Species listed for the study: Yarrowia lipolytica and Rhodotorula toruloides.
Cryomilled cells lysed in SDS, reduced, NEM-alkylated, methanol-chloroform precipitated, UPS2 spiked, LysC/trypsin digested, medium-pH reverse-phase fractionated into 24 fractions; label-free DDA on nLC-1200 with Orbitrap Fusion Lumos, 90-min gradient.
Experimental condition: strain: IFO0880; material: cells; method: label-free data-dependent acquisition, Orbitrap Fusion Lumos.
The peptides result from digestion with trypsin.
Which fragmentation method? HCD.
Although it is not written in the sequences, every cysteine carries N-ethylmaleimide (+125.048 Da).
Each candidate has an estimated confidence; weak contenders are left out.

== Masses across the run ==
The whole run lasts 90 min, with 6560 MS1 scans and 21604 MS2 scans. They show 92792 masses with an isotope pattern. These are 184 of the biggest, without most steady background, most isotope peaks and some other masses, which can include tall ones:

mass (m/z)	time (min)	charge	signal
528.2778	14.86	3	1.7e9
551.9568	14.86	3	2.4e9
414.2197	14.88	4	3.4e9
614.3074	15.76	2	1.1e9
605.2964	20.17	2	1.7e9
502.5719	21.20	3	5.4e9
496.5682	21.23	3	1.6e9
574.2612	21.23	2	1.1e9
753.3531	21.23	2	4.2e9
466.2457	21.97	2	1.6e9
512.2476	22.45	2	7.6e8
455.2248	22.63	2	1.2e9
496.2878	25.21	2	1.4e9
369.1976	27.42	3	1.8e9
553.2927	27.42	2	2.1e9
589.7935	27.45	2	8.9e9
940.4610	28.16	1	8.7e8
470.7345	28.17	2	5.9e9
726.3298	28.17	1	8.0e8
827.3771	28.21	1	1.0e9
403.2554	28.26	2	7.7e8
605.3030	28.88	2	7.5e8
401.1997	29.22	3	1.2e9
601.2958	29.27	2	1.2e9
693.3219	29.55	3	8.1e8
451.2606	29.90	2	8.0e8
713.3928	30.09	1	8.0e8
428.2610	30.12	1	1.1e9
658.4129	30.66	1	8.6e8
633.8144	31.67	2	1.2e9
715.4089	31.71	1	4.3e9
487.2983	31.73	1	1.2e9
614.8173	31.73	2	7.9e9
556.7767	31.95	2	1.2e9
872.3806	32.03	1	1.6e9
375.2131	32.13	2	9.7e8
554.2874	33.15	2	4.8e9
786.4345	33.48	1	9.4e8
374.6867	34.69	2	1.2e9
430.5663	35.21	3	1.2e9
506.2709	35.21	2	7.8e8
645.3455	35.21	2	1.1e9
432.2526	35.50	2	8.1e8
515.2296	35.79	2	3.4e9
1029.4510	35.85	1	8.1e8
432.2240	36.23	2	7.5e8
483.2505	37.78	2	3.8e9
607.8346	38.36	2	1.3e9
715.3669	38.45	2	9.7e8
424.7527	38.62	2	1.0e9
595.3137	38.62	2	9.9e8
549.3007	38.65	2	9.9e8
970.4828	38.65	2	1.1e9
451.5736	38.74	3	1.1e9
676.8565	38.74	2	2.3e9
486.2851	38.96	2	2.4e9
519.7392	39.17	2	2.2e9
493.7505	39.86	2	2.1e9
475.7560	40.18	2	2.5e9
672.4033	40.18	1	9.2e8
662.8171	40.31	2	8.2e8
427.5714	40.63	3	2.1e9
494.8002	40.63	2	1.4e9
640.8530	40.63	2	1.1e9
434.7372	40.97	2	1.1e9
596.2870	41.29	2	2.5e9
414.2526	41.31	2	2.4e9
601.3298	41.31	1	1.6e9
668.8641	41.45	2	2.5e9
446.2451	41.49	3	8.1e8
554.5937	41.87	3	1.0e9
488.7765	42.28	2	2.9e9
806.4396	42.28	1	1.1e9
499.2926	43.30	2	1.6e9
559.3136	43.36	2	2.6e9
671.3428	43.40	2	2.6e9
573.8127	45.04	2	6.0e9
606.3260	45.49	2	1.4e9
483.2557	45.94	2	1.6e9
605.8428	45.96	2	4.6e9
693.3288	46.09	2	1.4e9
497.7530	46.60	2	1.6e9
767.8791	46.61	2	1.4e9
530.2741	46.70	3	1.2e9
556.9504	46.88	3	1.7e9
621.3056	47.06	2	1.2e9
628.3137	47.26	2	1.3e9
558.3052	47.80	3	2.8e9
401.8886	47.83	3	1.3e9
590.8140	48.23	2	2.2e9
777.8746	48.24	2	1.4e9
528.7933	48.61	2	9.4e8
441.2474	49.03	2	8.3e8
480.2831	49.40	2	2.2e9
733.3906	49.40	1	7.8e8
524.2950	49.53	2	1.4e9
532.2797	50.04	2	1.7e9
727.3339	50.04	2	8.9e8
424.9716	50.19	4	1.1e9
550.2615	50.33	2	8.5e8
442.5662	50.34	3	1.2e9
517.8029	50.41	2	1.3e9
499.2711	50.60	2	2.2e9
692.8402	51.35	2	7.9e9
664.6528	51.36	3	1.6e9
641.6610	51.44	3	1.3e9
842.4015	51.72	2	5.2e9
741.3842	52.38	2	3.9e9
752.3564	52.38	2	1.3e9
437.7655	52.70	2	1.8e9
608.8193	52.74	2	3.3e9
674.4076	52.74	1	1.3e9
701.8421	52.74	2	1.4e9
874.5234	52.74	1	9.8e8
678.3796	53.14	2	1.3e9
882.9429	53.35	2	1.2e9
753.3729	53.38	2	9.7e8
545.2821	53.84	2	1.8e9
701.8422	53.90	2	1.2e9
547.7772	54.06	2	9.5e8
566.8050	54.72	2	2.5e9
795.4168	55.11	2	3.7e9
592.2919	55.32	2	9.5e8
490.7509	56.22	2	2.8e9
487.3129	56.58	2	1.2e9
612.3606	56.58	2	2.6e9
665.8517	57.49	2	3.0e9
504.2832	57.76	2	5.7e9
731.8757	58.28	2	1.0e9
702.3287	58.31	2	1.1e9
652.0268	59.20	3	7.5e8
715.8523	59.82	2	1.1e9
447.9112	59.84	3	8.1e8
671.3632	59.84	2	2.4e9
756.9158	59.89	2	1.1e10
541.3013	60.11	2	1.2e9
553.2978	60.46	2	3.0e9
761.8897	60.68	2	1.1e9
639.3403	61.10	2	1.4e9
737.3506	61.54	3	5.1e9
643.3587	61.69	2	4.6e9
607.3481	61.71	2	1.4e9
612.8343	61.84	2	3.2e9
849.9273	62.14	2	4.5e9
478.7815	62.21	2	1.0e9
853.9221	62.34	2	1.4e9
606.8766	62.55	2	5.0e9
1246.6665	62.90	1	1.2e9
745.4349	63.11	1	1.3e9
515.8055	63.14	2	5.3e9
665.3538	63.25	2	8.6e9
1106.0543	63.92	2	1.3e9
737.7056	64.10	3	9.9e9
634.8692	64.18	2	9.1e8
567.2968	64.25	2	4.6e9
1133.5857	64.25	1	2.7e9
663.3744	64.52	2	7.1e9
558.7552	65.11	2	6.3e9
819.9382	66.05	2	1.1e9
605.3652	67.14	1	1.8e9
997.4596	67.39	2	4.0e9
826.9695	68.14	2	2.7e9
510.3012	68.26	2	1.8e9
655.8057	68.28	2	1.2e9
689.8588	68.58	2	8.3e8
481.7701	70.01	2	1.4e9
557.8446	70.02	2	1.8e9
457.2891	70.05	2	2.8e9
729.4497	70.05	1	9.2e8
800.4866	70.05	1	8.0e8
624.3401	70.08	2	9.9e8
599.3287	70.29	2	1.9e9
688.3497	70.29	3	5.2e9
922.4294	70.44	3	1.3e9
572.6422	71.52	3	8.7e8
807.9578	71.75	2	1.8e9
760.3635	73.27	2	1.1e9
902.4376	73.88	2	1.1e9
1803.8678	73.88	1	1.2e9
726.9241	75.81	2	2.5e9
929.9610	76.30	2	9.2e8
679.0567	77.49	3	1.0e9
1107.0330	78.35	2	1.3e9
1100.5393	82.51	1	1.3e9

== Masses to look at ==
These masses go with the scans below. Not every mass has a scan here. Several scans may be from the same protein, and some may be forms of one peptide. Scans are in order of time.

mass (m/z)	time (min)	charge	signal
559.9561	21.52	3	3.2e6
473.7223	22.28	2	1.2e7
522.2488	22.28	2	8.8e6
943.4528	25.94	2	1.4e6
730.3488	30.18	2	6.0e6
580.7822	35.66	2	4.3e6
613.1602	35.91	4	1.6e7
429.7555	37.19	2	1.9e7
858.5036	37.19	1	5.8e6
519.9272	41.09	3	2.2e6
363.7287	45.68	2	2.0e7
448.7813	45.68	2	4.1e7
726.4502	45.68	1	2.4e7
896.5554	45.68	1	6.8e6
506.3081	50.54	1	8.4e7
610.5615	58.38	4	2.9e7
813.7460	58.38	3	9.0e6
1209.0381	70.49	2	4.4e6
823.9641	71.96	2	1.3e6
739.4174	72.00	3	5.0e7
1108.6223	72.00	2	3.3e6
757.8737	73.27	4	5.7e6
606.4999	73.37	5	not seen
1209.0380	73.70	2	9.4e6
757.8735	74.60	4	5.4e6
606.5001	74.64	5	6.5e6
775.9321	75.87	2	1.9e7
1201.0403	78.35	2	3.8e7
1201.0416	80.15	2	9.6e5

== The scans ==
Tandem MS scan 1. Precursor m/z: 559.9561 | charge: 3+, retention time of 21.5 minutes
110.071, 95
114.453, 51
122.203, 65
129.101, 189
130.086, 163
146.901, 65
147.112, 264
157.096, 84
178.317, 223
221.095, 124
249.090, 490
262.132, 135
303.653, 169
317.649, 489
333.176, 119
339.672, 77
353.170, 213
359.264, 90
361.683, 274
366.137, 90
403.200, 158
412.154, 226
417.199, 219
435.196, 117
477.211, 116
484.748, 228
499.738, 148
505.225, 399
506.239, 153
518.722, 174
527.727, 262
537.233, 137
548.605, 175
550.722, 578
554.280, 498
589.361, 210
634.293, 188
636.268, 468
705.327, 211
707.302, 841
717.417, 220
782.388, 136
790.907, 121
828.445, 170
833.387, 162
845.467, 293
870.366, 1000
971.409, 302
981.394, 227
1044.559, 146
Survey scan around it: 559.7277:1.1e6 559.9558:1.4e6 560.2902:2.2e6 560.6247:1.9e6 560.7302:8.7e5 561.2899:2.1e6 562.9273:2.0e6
Assignments: imm. H (110.071); y1-H2O (129.101); y1-NH3 (130.086); y1 (147.112); b6 2+ (317.649); b7 2+ (353.170); y3 (359.264); b8 2+ (417.199); b4 (435.196); b5 (506.239); prec-NH3 3+ (554.280); y5 (589.361); b6 (634.293); b7 (705.327); y6 (717.417); y14-NH3 2+ (782.388); y14 2+ (790.907); y7-NH3 (828.445); b8 (833.387); y7 (845.467); y9 (1044.559)
What it could be:
  PAEHAQAQQQTELVK [confident]

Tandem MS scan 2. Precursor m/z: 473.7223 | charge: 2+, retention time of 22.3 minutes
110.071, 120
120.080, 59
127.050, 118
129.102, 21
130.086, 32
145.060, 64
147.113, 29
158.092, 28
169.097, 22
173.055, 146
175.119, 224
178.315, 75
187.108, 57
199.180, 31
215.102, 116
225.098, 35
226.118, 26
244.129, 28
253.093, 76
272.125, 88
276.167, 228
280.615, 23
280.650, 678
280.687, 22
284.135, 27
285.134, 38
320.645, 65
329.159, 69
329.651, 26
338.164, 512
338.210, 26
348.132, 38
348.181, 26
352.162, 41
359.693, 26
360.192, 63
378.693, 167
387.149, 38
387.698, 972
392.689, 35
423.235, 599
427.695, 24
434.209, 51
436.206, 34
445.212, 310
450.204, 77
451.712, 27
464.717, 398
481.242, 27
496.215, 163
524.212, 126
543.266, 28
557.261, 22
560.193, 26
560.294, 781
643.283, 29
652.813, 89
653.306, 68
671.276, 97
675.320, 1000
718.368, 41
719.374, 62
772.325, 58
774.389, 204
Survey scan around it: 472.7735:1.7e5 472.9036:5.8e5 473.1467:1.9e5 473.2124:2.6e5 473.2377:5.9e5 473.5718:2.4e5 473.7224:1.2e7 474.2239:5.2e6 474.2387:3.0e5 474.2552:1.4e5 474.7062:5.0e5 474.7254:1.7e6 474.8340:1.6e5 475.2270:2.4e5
Assignments: imm. H (110.071); imm. F (120.080); a2 (145.060); y1-NH3 (158.092); b2 (173.055); y1 (175.119); internal DV-CO (187.108); internal DV (215.102); internal DH-CO (225.098); a3 (244.129); internal DH (253.093); b3 (272.125); y2 (276.167); y4 2+ (280.650); internal HF (285.134); y5-H2O 2+ (329.159); y5-NH3 2+ (329.651); y5 2+ (338.164); internal VDH (352.162); y6-H2O 2+ (378.693); b4 (387.149); y6 2+ (387.698); y3 (423.235); y7-H2O 2+ (436.206); y7 2+ (445.212); prec-H2O 2+ (464.717); a5 (496.215); b5 (524.212); y4-NH3 (543.266); y4 (560.294); a6 (643.283); b6 (671.276); y5 (675.320); b7 (772.325); y6 (774.389)
What it could be:
  GDVDHFTR [confident]

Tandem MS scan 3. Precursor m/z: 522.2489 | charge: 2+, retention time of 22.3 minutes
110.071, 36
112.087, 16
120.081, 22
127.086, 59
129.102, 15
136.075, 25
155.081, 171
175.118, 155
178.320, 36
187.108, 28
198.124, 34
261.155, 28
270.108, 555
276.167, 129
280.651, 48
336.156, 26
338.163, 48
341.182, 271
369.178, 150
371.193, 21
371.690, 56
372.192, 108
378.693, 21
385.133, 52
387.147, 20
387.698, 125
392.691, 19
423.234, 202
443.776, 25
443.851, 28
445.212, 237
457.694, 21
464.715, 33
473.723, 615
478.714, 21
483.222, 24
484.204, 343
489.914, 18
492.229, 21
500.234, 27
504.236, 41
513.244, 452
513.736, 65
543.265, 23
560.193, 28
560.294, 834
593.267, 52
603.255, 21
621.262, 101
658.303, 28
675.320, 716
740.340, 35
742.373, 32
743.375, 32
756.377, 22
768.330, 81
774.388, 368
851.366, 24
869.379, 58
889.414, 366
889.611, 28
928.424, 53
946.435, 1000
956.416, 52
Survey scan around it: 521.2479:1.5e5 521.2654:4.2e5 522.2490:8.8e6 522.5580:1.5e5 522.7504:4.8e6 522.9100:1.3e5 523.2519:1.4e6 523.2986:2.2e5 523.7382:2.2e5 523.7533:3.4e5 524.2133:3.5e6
Relative to scan 2, the neutral mass is about 97.05 Da heavier. The two peak together, so the shorter may have broken off the longer in the ion source. Shared peaks include that scan's y3, y4, y4 2+, y5, y5 2+, y6, y6 2+ and y7 2+. Shifted by that mass: that scan's b2 to 270.108 (b3 here), b3 to 369.178 (b4 here), b4 to 484.204 (b5 here), b5 to 621.262 (b6 here), b6 to 768.330 (b7 here).
Assignments: imm. H (110.071); imm. R-NH3 (112.087); imm. F (120.081); a2 (127.086); b2 (155.081); y1 (175.118); b3 (270.108); y2 (276.167); y4 2+ (280.651); y5 2+ (338.163); a4 (341.182); b4 (369.178); y6-H2O 2+ (378.693); y6 2+ (387.698); y3 (423.234); y7 2+ (445.212); y8-H2O 2+ (464.715); y8 2+ (473.723); b5 (484.204); prec-H2O 2+ (513.244); prec-NH3 2+ (513.736); y4-NH3 (543.265); y4 (560.294); a6 (593.267); b6-H2O (603.255); b6 (621.262); y5 (675.320); a7 (740.340); y6-H2O (756.377); b7 (768.330); y6 (774.388); b8-H2O (851.366); b8 (869.379); y7 (889.414); y8-H2O (928.424); y8 (946.435)
What it could be:
  PGDVDHFTR [confident]

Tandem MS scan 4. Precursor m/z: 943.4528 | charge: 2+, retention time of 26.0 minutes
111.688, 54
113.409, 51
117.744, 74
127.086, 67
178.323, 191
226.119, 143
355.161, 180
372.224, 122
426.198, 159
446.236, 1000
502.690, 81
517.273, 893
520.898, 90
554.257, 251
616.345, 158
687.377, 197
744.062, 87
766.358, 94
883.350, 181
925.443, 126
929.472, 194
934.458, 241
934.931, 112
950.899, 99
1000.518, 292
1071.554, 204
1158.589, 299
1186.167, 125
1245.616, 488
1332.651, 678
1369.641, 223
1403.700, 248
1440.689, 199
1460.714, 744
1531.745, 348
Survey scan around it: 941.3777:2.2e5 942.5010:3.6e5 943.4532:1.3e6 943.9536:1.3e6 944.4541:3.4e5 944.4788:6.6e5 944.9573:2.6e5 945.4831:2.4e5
Assignments: a2 (127.086); b3 (226.119); b4 (355.161); b5 (426.198); y4 (446.236); y5 (517.273); b7 (554.257); y6 (616.345); y7 (687.377); y9 (929.472); prec-H2O 2+ (934.458); prec-NH3 2+ (934.931); y10 (1000.518); y11 (1071.554); y12 (1158.589); y13 (1245.616); y14 (1332.651); b16 (1369.641); y15 (1403.700); y16 (1460.714); y17 (1531.745)
What it could be:
  GPAEAGASSSAANQAVAPSSR [confident]

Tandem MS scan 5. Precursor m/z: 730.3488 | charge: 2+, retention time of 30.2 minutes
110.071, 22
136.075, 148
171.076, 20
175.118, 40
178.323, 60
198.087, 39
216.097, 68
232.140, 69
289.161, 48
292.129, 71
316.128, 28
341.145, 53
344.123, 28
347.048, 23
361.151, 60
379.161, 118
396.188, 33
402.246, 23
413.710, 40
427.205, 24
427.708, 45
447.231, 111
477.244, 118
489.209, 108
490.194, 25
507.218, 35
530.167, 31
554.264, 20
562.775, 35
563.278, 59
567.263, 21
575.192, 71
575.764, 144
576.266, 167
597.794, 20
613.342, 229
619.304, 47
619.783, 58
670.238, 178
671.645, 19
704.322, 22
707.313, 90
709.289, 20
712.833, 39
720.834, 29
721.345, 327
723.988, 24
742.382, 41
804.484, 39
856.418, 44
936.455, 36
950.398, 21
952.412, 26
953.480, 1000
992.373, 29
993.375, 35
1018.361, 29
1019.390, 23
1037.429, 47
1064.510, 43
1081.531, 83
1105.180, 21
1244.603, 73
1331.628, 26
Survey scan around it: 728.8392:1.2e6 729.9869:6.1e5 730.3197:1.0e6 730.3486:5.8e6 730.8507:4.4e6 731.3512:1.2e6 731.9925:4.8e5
Assignments: imm. Y (136.075); y1 (175.118); b2-H2O (198.087); b2 (216.097); y2 (232.140); internal YQ (292.129); internal PNE (341.145); b3-H2O (361.151); b3 (379.161); y4 (402.246); y9 2+ (477.244); b4-H2O (489.209); b4-NH3 (490.194); b4 (507.218); y6 (613.342); prec-H2O 2+ (721.345); y7 (742.382); y8 (856.418); y9-NH3 (936.455); y9 (953.480); y10-NH3 (1064.510); y10 (1081.531); y11 (1244.603); y12 (1331.628)
What it could be:
  QSYQPNEPNGIGR [confident]

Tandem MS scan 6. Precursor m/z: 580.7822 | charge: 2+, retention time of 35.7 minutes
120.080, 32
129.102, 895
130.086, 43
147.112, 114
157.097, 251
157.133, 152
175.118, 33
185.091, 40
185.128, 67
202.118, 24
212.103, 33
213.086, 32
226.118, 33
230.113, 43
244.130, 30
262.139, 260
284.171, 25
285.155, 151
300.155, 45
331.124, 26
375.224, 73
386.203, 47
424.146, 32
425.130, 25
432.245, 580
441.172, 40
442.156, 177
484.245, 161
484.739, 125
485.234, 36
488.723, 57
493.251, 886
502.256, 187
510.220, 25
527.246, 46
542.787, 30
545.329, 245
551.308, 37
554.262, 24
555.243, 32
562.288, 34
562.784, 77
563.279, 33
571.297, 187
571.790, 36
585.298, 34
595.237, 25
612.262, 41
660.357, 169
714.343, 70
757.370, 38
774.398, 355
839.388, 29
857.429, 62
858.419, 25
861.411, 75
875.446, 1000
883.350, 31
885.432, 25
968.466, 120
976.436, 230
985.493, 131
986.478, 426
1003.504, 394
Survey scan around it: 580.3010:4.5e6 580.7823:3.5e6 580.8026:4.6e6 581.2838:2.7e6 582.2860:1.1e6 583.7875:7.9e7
Assignments: imm. F (120.080); y1-H2O (129.102); y1-NH3 (130.086); y1 (147.112); a2 (157.133); b2 (185.128); y2 (284.171); b3 (300.155); y8 2+ (488.723); y5 (585.298); y6 (714.343); y7 (861.411); y8 (976.436)
What it could be:
  ALDFEEATHK [probable]

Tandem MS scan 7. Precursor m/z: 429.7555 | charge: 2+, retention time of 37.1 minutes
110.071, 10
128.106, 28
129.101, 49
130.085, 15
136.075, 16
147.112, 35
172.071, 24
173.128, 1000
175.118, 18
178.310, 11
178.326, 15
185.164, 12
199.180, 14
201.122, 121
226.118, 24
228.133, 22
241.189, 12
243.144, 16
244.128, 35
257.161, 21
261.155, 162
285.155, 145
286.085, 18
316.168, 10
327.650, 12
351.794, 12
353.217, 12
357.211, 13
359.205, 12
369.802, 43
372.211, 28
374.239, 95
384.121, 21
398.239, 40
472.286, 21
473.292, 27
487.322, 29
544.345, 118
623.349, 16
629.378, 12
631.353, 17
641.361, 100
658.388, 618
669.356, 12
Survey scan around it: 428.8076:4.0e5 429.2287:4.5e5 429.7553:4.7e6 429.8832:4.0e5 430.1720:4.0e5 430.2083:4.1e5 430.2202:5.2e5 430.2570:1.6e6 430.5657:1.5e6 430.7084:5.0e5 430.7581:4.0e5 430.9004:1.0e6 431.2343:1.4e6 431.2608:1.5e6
Assignments: y1-H2O (129.101); y1-NH3 (130.085); y1 (147.112); internal NG (172.071); a2 (173.128); b2 (201.122); internal IN (228.133); y2-H2O (243.144); y2-NH3 (244.128); y2 (261.155); internal ING (285.155); y3-NH3 (357.211); y3 (374.239); internal INGL (398.239); y4 (487.322); y5 (544.345); y6-NH3 (641.361); y6 (658.388)
What it could be:
  SINGLINK [confident]

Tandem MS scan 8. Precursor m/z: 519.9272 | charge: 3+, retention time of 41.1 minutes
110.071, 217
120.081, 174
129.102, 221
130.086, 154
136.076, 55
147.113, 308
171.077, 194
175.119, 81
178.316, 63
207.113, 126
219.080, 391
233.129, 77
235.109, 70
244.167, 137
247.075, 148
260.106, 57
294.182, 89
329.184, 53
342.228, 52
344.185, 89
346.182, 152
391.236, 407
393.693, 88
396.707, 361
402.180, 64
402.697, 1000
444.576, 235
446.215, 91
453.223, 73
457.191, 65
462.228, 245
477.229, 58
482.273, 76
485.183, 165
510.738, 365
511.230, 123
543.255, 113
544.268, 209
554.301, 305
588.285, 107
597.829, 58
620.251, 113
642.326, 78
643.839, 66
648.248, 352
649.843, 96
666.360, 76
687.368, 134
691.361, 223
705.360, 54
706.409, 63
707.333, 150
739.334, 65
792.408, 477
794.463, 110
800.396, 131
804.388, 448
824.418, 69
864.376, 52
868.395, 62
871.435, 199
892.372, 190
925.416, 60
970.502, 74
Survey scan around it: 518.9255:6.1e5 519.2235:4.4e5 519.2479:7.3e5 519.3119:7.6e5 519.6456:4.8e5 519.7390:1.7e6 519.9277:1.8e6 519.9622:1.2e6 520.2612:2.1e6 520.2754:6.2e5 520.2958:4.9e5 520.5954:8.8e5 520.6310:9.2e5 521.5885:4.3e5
Assignments: imm. H (110.071); y1-H2O (129.102); y1-NH3 (130.086); y1 (147.113); b2 (260.106); b4-H2O (457.191); y5 (543.255); b5 (588.285); y6 (642.326); y13 2+ (649.843); y14-NH3 2+ (705.360); y8 (800.396); y9 (871.435); y10 (970.502)
What it could be:
  MQTNLVASAVSHDGK [confident]

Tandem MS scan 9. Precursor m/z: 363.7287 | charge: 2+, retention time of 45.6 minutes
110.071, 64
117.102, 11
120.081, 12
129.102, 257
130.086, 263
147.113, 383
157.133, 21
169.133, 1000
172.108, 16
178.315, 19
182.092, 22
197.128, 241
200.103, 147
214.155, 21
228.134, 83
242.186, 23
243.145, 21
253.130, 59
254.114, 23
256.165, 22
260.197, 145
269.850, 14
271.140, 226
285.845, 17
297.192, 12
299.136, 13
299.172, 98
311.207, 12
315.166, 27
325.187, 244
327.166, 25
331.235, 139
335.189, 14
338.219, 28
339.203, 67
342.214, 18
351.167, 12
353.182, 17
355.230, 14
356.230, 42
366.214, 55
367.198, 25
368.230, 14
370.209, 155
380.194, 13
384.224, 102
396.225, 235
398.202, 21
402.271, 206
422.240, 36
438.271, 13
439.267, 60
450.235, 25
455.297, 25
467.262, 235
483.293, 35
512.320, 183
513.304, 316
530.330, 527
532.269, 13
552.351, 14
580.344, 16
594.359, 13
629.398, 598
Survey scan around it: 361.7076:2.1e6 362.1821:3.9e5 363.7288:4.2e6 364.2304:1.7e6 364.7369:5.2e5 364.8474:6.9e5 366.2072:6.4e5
Assignments: y1-H2O (129.102); y1-NH3 (130.086); y1 (147.113); a2 (169.133); internal QA-CO (172.108); b2 (197.128); internal QA (200.103); internal VQ (228.134); y2-H2O (242.186); internal AAI (256.165); y2 (260.197); internal QAA (271.140); a3 (297.192); internal VQA (299.172); b3 (325.187); y3 (331.235); a4 (368.230); internal VQAA (370.209); internal QAAI (384.224); b4 (396.225); y4 (402.271); a5 (439.267); b5-NH3 (450.235); b5 (467.262); y5-NH3 (513.304); y5 (530.330); a6 (552.351); b6 (580.344); y6 (629.398)
What it could be:
  PVQAAIK [confident]

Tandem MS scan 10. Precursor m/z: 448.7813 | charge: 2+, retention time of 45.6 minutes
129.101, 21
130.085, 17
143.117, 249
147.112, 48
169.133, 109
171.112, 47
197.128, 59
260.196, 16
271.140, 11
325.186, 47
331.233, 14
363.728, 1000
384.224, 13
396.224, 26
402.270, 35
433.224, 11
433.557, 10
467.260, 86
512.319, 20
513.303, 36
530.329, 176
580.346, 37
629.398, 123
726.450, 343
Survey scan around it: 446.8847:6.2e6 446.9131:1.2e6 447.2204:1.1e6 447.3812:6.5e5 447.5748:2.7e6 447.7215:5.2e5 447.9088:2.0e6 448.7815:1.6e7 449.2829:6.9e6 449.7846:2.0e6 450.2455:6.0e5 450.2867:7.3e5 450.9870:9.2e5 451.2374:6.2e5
Against scan 9, this peptide measures about 170.11 Da heavier. The two peak together, so the shorter may have broken off the longer in the ion source. Shared peaks include that scan's y1, y2, y3, y4, y5 and y6.
Assignments: y1-H2O (129.101); y1-NH3 (130.085); a2 (143.117); y1 (147.112); internal PV-CO (169.133); b2 (171.112); internal PV (197.128); y2 (260.196); internal QAA (271.140); internal PVQ (325.186); y3 (331.233); y7 2+ (363.728); internal QAAI (384.224); internal PVQA (396.224); y4 (402.270); internal PVQAA (467.260); y5-NH3 (513.303); y5 (530.329); internal PVQAAI (580.346); y6 (629.398); y7 (726.450)
What it could be:
  GLPVQAAIK [confident]

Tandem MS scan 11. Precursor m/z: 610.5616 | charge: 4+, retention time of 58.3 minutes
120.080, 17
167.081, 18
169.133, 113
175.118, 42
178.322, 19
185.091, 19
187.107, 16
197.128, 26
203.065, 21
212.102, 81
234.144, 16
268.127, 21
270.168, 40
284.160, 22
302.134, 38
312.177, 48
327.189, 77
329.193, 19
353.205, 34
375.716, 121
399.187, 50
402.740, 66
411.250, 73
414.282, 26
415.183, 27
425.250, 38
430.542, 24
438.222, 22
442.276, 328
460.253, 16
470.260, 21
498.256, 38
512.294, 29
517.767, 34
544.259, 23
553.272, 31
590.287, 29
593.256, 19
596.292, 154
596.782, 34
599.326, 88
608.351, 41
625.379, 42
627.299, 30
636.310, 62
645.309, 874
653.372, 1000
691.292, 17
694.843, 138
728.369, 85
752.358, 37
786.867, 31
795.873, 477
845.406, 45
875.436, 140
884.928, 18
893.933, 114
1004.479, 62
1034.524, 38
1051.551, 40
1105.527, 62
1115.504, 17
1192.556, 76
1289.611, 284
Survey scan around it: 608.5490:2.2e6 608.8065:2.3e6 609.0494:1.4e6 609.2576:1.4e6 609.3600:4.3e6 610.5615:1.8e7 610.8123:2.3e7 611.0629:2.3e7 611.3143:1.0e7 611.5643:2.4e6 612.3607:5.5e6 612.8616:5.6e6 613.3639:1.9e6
Assignments: imm. F (120.080); internal PS-H2O (167.081); internal PV-CO (169.133); y1 (175.118); internal PS (185.091); internal VS (187.107); internal PV (197.128); internal SD (203.065); internal PN (212.102); b5 2+ (270.168); internal PVS (284.160); internal VSD (302.134); y2 (312.177); b6 2+ (327.189); b3 (329.193); b7 2+ (375.716); internal PVSD (399.187); y3 (411.250); a4 (414.282); internal PSTE (415.183); b8 2+ (425.250); y11 3+ (430.542); y7 2+ (438.222); b4 (442.276); b9-NH3 2+ (460.253); internal PVSDV (498.256); y4 (512.294); b10-NH3 2+ (517.767); y9-H2O 2+ (544.259); y9 2+ (553.272); y16 3+ (596.292); y10 2+ (596.782); y5 (599.326); a6 (625.379); y11-H2O 2+ (636.310); y11 2+ (645.309); b6 (653.372); internal PSTEFE (691.292); y12 2+ (694.843); y6 (728.369); y13 2+ (752.358); y14-H2O 2+ (786.867); y14 2+ (795.873); y15 2+ (845.406); y7 (875.436); y16-H2O 2+ (884.928); y16 2+ (893.933); y8 (1004.479); b10-NH3 (1034.524); b10 (1051.551); y9 (1105.527); y10 (1192.556); y11 (1289.611)
What it could be:
  RTALPNPVSDVPSTEFESTVHR [confident]

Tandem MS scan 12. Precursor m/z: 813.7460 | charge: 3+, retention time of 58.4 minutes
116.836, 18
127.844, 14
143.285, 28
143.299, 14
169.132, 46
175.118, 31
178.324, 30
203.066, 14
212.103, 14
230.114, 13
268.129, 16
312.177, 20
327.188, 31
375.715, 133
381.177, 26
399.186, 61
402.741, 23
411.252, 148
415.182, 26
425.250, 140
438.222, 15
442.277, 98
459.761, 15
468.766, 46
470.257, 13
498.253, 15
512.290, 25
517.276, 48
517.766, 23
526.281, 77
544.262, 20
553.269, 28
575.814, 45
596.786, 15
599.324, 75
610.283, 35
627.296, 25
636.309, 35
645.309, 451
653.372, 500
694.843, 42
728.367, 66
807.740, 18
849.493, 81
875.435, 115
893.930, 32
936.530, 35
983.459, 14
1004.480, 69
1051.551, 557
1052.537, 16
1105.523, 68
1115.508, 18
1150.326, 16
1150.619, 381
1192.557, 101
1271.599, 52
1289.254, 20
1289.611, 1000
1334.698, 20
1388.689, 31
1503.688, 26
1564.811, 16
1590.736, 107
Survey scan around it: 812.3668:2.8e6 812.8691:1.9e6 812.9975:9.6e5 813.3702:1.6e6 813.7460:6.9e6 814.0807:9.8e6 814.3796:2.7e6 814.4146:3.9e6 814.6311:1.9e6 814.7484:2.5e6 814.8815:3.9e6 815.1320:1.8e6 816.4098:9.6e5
The same neutral mass as scan 11, at another charge and at about the same time. Recurring here: scan 11's y9, y9 2+, y10, y10 2+, y11, y11 2+, y12 2+ and y16 2+.
Assignments: y1 (175.118); internal SD (203.066); internal PN (212.103); y2 (312.177); b6 2+ (327.188); b7 2+ (375.715); internal PVSD (399.186); internal PSTE (415.182); b8 2+ (425.250); y7 2+ (438.222); b4 (442.277); b9-H2O 2+ (459.761); b9 2+ (468.766); internal PVSDV (498.253); y4 (512.290); b10-H2O 2+ (517.276); b10-NH3 2+ (517.766); b10 2+ (526.281); y9-H2O 2+ (544.262); y9 2+ (553.269); b11 2+ (575.814); y10 2+ (596.786); y5 (599.324); internal PNPVSD (610.283); y11-H2O 2+ (636.309); y11 2+ (645.309); b6 (653.372); y12 2+ (694.843); y6 (728.367); prec-H2O 3+ (807.740); b8 (849.493); y7 (875.435); y16 2+ (893.930); b9 (936.530); y8 (1004.480); b10 (1051.551); y9 (1105.523); b11 (1150.619); y10 (1192.557); y11-H2O (1271.599); y11 (1289.611); b13 (1334.698); y12 (1388.689); y14 (1590.736)
What it could be:
  RTALPNPVSDVPSTEFESTVHR [confident]

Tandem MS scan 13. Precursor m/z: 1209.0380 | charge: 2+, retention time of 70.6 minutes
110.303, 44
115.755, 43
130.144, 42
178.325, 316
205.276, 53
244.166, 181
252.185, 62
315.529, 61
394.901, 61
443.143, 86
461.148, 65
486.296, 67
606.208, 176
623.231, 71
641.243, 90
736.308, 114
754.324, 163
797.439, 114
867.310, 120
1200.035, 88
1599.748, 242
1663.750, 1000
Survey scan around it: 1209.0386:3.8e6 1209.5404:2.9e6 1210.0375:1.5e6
Assignments: y2 (244.166); b4-NH3 (461.148); y4 (486.296); b5-H2O (623.231); b5 (641.243); b6-H2O (736.308); b6 (754.324); y7 (797.439); prec-H2O 2+ (1200.035); y14-CH4SO (1599.748); y14 (1663.750)
What it could be:
  QMMSYIPDQDTYM[Oxidation]PVDEIPK [probable]

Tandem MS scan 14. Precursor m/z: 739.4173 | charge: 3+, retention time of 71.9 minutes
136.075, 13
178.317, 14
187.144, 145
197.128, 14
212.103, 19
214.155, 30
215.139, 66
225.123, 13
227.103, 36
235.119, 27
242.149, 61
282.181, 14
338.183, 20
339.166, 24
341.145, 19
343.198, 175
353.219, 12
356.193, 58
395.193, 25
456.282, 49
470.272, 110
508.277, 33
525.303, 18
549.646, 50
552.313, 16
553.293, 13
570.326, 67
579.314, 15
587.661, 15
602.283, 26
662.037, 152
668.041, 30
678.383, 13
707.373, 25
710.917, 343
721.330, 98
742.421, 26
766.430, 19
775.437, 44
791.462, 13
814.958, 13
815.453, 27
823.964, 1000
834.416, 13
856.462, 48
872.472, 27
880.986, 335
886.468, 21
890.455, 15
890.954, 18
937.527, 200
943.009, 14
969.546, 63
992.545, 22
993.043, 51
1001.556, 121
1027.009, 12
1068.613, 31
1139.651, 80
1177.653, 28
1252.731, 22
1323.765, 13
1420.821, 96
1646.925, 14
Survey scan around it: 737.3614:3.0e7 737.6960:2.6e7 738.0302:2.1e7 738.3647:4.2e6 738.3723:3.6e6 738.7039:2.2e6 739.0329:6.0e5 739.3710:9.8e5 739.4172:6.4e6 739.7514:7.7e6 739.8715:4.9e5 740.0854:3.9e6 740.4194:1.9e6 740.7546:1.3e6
Assignments: a2 (187.144); b2-H2O (197.128); internal NP (212.103); internal IQ-CO (214.155); b2 (215.139); internal PE (227.103); internal IQ (242.149); internal PAI (282.181); internal NPE (341.145); b3 (343.198); internal PAIA (353.219); y3-NH3 (356.193); internal PEPA (395.193); b4 (456.282); y4 (470.272); internal PEPAI (508.277); b5-H2O (552.313); b5-NH3 (553.293); b5 (570.326); internal PEPAIA (579.314); y19 3+ (668.041); y14 2+ (710.917); y7 (742.421); y15-H2O 2+ (766.430); y15 2+ (775.437); y16-H2O 2+ (814.958); y16-NH3 2+ (815.453); y16 2+ (823.964); y8 (856.462); y17-NH3 2+ (872.472); y17 2+ (880.986); y18 2+ (937.527); y9 (969.546); y19-H2O 2+ (992.545); y19-NH3 2+ (993.043); y19 2+ (1001.556); y10 (1068.613); y11 (1139.651); y12 (1252.731); y13 (1323.765); y14 (1420.821); y16 (1646.925)
What it could be:
  TIQLNPEPAIAVLNGSKPPTR [confident]

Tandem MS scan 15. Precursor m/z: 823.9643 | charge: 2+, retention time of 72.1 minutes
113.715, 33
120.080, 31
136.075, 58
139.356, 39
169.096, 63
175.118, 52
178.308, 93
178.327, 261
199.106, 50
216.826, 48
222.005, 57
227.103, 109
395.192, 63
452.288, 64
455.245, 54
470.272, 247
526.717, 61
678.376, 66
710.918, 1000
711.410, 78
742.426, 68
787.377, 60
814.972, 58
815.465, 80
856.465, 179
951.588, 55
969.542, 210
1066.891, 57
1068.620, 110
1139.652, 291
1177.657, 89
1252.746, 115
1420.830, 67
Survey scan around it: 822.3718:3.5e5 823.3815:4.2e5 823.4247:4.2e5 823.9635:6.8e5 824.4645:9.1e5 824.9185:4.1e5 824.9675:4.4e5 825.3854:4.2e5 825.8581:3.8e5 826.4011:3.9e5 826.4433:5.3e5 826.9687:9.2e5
Against scan 14, the neutral mass is about 569.32 Da lighter. The two peak together, so the shorter may have broken off the longer in the ion source. The peaks in common include that scan's y7, y8, y9, y10, y11, y12, y14 and y14 2+.
Assignments: internal PA (169.096); y1 (175.118); a2 (199.106); b2 (227.103); b4 (395.192); internal PAIAV (452.288); y4 (470.272); b7 (678.376); y14 2+ (710.918); y7 (742.426); y8 (856.465); y9 (969.542); y10 (1068.620); y11 (1139.652); b12 (1177.657); y12 (1252.746); y14 (1420.830)
What it could be:
  PEPAIAVLNGSKPPTR [confident]

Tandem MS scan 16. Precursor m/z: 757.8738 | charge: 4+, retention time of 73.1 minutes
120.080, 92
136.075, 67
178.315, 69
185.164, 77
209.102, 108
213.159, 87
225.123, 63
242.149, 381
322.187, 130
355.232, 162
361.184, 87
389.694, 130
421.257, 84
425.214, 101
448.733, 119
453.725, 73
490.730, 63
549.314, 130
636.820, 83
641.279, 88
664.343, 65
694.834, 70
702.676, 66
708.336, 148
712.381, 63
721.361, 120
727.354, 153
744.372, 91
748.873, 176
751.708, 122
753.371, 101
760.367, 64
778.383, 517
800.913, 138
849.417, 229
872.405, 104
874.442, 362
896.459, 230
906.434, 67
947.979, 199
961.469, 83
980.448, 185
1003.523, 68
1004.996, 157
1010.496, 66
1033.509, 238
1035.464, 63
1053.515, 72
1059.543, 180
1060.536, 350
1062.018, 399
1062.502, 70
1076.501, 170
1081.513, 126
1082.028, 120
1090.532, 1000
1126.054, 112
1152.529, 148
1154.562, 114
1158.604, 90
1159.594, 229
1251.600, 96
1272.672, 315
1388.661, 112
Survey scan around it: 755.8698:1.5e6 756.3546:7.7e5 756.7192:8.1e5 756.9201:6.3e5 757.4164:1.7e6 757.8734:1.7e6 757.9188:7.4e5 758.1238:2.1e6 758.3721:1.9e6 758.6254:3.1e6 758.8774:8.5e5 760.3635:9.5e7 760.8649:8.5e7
Assignments: imm. F (120.080); internal IV-CO (185.164); b2 (209.102); internal IV (213.159); b3 (322.187); b7 2+ (361.184); b8 2+ (389.694); b4 (421.257); b9 2+ (425.214); b10 2+ (453.725); y7 2+ (490.730); b5 (549.314); y4 (641.279); b6 (664.343); y11 2+ (694.834); b7 (721.361); y19 3+ (727.354); y12 2+ (744.372); prec-H2O 4+ (753.371); b8-H2O (760.367); b8 (778.383); y13 2+ (800.913); b9 (849.417); y14 2+ (874.442); b10 (906.434); y15 2+ (947.979); b27 3+ (961.469); y7 (980.448); y16 2+ (1004.996); y17 2+ (1033.509); y18-NH3 2+ (1053.515); y18 2+ (1062.018); y8 (1081.513); y19-NH3 2+ (1082.028); y19 2+ (1090.532); y20 2+ (1126.054); y9 (1152.529); y21 2+ (1154.562); y10 (1251.600); y11 (1388.661)
What it could be:
  AHIVQN[Deamidated]GGAGGGNFFLVHVATPLEHCEK [confident]

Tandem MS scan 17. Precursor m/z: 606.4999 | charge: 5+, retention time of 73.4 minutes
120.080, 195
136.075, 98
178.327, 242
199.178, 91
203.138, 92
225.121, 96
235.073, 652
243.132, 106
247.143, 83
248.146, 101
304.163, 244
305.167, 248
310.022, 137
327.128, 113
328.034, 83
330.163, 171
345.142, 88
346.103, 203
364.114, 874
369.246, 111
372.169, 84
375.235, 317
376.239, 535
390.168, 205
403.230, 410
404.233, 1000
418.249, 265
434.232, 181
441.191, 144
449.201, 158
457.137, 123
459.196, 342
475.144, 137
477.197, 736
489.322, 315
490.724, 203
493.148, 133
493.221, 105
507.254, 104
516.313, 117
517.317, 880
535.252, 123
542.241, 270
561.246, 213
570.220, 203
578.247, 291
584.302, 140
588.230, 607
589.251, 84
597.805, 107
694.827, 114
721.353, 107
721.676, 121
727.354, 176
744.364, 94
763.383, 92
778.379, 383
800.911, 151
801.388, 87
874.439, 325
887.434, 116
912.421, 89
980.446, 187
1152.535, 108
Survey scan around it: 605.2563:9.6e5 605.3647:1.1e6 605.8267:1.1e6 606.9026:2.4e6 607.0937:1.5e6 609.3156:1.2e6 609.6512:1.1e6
The same neutral mass as scan 16, in a different charge state and at about the same time. The peaks in common include scan 16's y7, y7 2+, y9, y11 2+, y12 2+, y13 2+, y14 2+ and y19 3+.
Assignments: imm. F (120.080); y7 2+ (490.724); y11 2+ (694.827); b7 (721.353); y19 3+ (727.354); y12 2+ (744.364); b8 (778.379); y13 2+ (800.911); y14 2+ (874.439); y7 (980.446); y9 (1152.535)
What it could be:
  AHIVQN[Deamidated]GGAGGGNFFLVHVATPLEHCEK [likely]
  AHIVQ[Deamidated]NGGAGGGNFFLVHVATPLEHCEK [unlikely]
The doubt is over which residue is modified.

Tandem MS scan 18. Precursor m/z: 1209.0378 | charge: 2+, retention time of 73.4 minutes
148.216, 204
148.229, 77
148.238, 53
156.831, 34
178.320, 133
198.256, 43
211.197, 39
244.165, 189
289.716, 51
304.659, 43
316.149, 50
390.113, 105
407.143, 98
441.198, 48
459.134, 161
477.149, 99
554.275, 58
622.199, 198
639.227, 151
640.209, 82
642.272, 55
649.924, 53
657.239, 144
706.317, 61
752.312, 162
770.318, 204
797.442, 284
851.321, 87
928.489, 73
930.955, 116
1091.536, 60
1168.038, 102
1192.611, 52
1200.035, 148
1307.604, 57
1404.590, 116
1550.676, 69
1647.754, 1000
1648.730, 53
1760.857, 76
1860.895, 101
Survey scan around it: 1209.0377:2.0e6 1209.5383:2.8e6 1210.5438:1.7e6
Assignments: y2 (244.165); b3-NH3 (390.113); b3 (407.143); internal PVDE (441.198); b4-NH3 (477.149); b5-H2O (639.227); b5-NH3 (640.209); b5 (657.239); b6-H2O (752.312); b6 (770.318); y7 (797.442); y8 (928.489); y9 (1091.536); y10 (1192.611); prec-H2O 2+ (1200.035); y11 (1307.604); y13 (1550.676); y14 (1647.754); y15 (1760.857)
What it could be:
  QMM[Oxidation]SYIPDQDTYMPVDEIPK [likely]
  QM[Oxidation]MSYIPDQDTYMPVDEIPK [unlikely]
The doubt is over which residue is modified.

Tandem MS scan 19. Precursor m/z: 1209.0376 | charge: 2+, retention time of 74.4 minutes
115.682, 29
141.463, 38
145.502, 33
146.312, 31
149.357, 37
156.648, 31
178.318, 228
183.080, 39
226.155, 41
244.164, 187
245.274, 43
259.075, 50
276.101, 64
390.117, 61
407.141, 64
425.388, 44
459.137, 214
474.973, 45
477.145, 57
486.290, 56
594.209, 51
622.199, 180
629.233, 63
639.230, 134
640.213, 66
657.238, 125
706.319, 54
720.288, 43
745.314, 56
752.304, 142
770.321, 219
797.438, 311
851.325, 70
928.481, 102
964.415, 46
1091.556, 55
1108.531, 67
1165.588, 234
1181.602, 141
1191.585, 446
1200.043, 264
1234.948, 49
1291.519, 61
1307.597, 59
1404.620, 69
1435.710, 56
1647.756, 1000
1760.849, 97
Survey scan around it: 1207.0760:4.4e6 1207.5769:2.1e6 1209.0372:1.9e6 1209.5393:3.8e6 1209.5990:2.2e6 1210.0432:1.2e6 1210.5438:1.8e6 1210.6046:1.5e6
The same precursor as scan 13, but 4 min later. A modification may sit on another residue here, which would move the fragments between the two sites. Shared peaks include that scan's y2, y4 and y7.
Assignments: y2-H2O (226.155); y2 (244.164); b2-NH3 (259.075); b2 (276.101); b3-NH3 (390.117); b3 (407.141); b4-NH3 (477.145); y4 (486.290); b5-H2O (639.230); b5-NH3 (640.213); b5 (657.238); b6-CH4SO (706.319); internal PDQDTY (720.288); b6-H2O (752.304); b6 (770.321); y7 (797.438); y8 (928.481); y9 (1091.556); prec-H2O 2+ (1200.043); y14 (1647.756); y15 (1760.849)
What it could be:
  QM[Oxidation]MSYIPDQDTYMPVDEIPK [confident]

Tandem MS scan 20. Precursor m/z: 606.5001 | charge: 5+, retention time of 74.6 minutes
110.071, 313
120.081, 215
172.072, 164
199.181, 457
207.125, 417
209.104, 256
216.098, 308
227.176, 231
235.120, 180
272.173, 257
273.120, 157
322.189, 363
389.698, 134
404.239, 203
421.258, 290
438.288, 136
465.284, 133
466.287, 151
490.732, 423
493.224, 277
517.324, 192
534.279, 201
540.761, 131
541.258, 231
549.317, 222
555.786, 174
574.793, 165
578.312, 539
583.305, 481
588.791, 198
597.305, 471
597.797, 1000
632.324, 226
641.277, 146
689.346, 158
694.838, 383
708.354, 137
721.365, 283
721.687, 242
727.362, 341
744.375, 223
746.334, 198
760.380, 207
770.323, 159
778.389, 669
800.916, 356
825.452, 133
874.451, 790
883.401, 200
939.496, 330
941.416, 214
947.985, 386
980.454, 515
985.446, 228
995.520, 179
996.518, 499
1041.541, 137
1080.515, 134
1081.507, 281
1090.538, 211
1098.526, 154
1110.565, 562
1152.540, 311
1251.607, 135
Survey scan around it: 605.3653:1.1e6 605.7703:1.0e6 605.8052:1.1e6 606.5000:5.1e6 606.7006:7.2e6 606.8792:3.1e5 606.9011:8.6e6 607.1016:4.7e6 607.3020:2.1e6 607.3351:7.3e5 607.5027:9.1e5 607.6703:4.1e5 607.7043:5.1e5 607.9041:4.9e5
Same neutral mass as scan 16, in a different charge state. The peaks in common include that scan's y10, y11 2+, y12 2+, y13 2+, y14 2+, y15 2+, y19 2+ and y19 3+.
Assignments: imm. H (110.071); imm. F (120.081); internal GN (172.072); b2 (209.104); b3 (322.189); b8 2+ (389.698); b4 (421.258); y7 2+ (490.732); y13 3+ (534.279); y8 2+ (541.258); b5 (549.317); y14 3+ (583.305); y15 3+ (632.324); y4 (641.277); y17 3+ (689.346); y11 2+ (694.838); y18 3+ (708.354); b7 (721.365); y19 3+ (727.362); y12 2+ (744.375); b8-H2O (760.380); y5 (770.323); b8 (778.389); y13 2+ (800.916); y14 2+ (874.451); y6 (883.401); y15 2+ (947.985); y7 (980.454); y8 (1081.507); y19 2+ (1090.538); y9 (1152.540); y10 (1251.607)
What it could be:
  AHIVQN[Deamidated]GGAGGGNFFLVHVATPLEHCEK [probable]

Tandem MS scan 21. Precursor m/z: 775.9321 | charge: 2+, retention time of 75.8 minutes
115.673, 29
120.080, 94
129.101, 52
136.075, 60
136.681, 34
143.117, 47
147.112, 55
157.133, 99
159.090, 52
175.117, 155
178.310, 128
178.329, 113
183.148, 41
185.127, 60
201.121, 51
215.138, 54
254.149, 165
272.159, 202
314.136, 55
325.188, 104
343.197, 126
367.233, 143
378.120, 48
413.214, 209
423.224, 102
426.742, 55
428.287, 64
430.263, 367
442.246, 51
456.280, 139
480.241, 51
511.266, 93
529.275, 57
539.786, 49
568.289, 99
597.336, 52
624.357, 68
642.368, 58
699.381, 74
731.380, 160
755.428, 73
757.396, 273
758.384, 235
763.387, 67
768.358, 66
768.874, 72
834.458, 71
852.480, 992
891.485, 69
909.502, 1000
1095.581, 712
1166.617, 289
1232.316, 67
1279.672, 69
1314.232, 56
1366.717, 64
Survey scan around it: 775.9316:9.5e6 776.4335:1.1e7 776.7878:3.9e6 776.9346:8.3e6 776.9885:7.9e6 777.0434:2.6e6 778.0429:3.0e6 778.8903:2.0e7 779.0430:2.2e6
Assignments: y1-H2O (129.101); y1 (147.112); a2 (157.133); imm. W (159.090); b2 (185.127); internal LS (201.121); b3-H2O (254.149); b3 (272.159); b4-H2O (367.233); internal PPVE (423.224); y8 2+ (426.742); a5 (428.287); y4 (430.263); b5 (456.280); b7 (699.381); y7 (755.428); y8 (852.480); y9-H2O (891.485); y9 (909.502); y10 (1095.581); y11 (1166.617)
What it could be:
  ALSLAWGPPVEPVSK [confident]

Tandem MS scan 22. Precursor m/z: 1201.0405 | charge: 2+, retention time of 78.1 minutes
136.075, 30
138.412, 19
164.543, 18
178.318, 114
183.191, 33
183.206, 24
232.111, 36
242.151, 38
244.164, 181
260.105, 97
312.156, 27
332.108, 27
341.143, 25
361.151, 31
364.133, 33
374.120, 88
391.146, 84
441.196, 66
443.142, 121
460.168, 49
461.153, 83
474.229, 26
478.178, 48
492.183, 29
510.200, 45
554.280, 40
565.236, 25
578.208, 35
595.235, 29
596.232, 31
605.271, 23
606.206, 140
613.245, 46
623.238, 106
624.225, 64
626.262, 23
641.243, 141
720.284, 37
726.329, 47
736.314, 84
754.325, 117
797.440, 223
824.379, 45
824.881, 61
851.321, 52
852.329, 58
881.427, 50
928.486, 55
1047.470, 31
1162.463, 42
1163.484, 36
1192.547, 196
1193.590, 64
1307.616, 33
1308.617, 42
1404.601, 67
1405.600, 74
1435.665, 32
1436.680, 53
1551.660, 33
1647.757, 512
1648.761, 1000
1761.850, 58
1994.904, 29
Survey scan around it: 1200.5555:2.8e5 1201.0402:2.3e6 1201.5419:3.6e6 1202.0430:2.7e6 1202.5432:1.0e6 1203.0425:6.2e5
Relative to scan 19, the neutral mass is about 15.99 Da lighter. The peaks in common include that scan's y2, y7, y8 and y14. Shifted by that mass: scan 19's b2 to 260.105, b3 to 391.146, b5 to 641.243, b6 to 754.325.
Assignments: imm. Y (136.075); a2 (232.111); y2 (244.164); b2 (260.105); internal PVD (312.156); internal PDQ (341.143); b3-NH3 (374.120); b3 (391.146); internal PVDE (441.196); b4-H2O (460.168); b4-NH3 (461.153); b4 (478.178); internal PVDEI (554.280); a5 (613.245); b5-H2O (623.238); b5 (641.243); internal PDQDTY (720.284); a6 (726.329); b6-H2O (736.314); b6 (754.325); y7 (797.440); y14 2+ (824.379); y14 2+ isotope (824.881); y8 (928.486); y11 (1307.616); y11 isotope (1308.617); y12 (1435.665); y12 isotope (1436.680); y14 (1647.757); y14 isotope (1648.761)
What it could be:
  QMMSYIPDQDTYMPVDEIPK [confident]

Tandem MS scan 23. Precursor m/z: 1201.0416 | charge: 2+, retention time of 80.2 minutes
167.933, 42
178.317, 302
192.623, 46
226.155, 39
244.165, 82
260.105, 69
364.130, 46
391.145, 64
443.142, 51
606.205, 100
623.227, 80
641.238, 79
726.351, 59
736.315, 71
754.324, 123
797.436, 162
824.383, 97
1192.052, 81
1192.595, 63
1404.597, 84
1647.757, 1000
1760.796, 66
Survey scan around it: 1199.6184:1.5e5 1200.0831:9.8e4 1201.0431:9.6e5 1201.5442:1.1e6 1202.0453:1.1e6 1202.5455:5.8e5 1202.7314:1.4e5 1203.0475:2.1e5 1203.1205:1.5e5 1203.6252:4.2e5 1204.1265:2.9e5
Same precursor as scan 22, but 2 min later. Recurring here: scan 22's b2, b3, b5, b6, y2, y7, y14 and y14 2+.
Assignments: y2-H2O (226.155); y2 (244.165); b2 (260.105); b3 (391.145); b5-H2O (623.227); b5 (641.238); b6-H2O (736.315); b6 (754.324); y7 (797.436); y14 2+ (824.383); y10 (1192.595); y14 (1647.757)
What it could be:
  QMMSYIPDQDTYMPVDEIPK [probable]

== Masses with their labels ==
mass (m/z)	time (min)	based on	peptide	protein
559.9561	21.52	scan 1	PAEHAQAQQQTELVK	FGENESH: predicted gene_9.344 protein (A0A0K3CKB7)
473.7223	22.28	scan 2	GDVDHFTR	MET3
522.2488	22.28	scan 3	PGDVDHFTR	MET3
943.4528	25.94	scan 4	GPAEAGASSSAANQAVAPSSR	FGENESH: predicted gene_9.344 protein (A0A0K3CKB7)
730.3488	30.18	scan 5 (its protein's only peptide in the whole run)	QSYQPNEPNGIGR	Uncharacterized protein (A0A2T0A222) (rests on one peptide)
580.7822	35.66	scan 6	ALDFEEATHK	BY PROTMAP: gi|647398784|emb|CDR43018.1| RHTO0S07e06656g1_1 [Rhodosporidium toruloides] (A0A0K3CHK0)
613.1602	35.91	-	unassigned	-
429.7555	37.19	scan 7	SINGLINK	BY PROTMAP: gi|647398784|emb|CDR43018.1| RHTO0S07e06656g1_1 [Rhodosporidium toruloides] (A0A0K3CHK0)
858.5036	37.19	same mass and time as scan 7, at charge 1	SINGLINK	BY PROTMAP: gi|647398784|emb|CDR43018.1| RHTO0S07e06656g1_1 [Rhodosporidium toruloides] (A0A0K3CHK0)
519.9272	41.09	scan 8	MQTNLVASAVSHDGK	U3 small nucleolar RNA-associated protein 4 (A0A0K3C5A3)
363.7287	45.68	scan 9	PVQAAIK	FGENESH: predicted gene_9.344 protein (A0A0K3CKB7)
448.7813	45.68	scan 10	GLPVQAAIK	FGENESH: predicted gene_9.344 protein (A0A0K3CKB7)
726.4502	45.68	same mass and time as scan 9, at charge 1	PVQAAIK	FGENESH: predicted gene_9.344 protein (A0A0K3CKB7)
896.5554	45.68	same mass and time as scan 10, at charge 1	GLPVQAAIK	FGENESH: predicted gene_9.344 protein (A0A0K3CKB7)
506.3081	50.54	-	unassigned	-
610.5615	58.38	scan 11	RTALPNPVSDVPSTEFESTVHR	U3 small nucleolar RNA-associated protein 4 (A0A0K3C5A3)
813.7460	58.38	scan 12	RTALPNPVSDVPSTEFESTVHR	U3 small nucleolar RNA-associated protein 4 (A0A0K3C5A3)
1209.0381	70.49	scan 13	QMMSYIPDQDTYM[Oxidation]PVDEIPK	MET3
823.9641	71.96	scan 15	PEPAIAVLNGSKPPTR	Acyl-CoA N-acyltransferase (A0A0K3CE79)
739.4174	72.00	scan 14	TIQLNPEPAIAVLNGSKPPTR	Acyl-CoA N-acyltransferase (A0A0K3CE79)
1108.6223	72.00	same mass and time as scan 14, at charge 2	TIQLNPEPAIAVLNGSKPPTR	Acyl-CoA N-acyltransferase (A0A0K3CE79)
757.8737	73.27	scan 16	AHIVQN[Deamidated]GGAGGGNFFLVHVATPLEHCEK	MET3
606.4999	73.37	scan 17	AHIVQN[Deamidated]GGAGGGNFFLVHVATPLEHCEK (site uncertain)	MET3
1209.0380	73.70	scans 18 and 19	QM[Oxidation]MSYIPDQDTYMPVDEIPK	MET3
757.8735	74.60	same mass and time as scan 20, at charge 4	AHIVQN[Deamidated]GGAGGGNFFLVHVATPLEHCEK	MET3
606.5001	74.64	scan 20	AHIVQN[Deamidated]GGAGGGNFFLVHVATPLEHCEK	MET3
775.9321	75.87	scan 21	ALSLAWGPPVEPVSK	U3 small nucleolar RNA-associated protein 4 (A0A0K3C5A3)
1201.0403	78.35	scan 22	QMMSYIPDQDTYMPVDEIPK	MET3
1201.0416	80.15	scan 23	QMMSYIPDQDTYMPVDEIPK	MET3

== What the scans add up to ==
- Scans 1, 4, 9 and 10: 4 peptides of FGENESH: predicted gene_9.344 protein (FGENESH: predicted gene_9.344, A0A0K3CKB7). These scans cover residues 163-183, 666-674 and 680-694 of its 741 residues.
- Scans 2, 3, 13, 16, 17, 18, 19, 20, 22 and 23: 4 peptides of Sulfate adenylyltransferase (MET3, A0A061AY81). These scans cover residues 233-241, 332-351 and 490-517 of its 579 residues.
- Scans 6 and 7: 2 peptides of BY PROTMAP: gi|647398784|emb|CDR43018.1| RHTO0S07e06656g1_1 [Rhodosporidium toruloides] (FGENESH: predicted gene_7.206, A0A0K3CHK0). These scans cover residues 144-151 and 444-453 of its 864 residues.
- Scans 8, 11, 12 and 21: 3 peptides of U3 small nucleolar RNA-associated protein 4 (FGENESH: predicted gene_1.695, A0A0K3C5A3). These scans cover residues 252-266, 486-507 and 606-620 of its 1025 residues.
- Scans 14 and 15: 2 peptides of Acyl-CoA N-acyltransferase (FGENESH: predicted gene_2.526, A0A0K3CE79). These scans cover residues 169-189 of its 355 residues.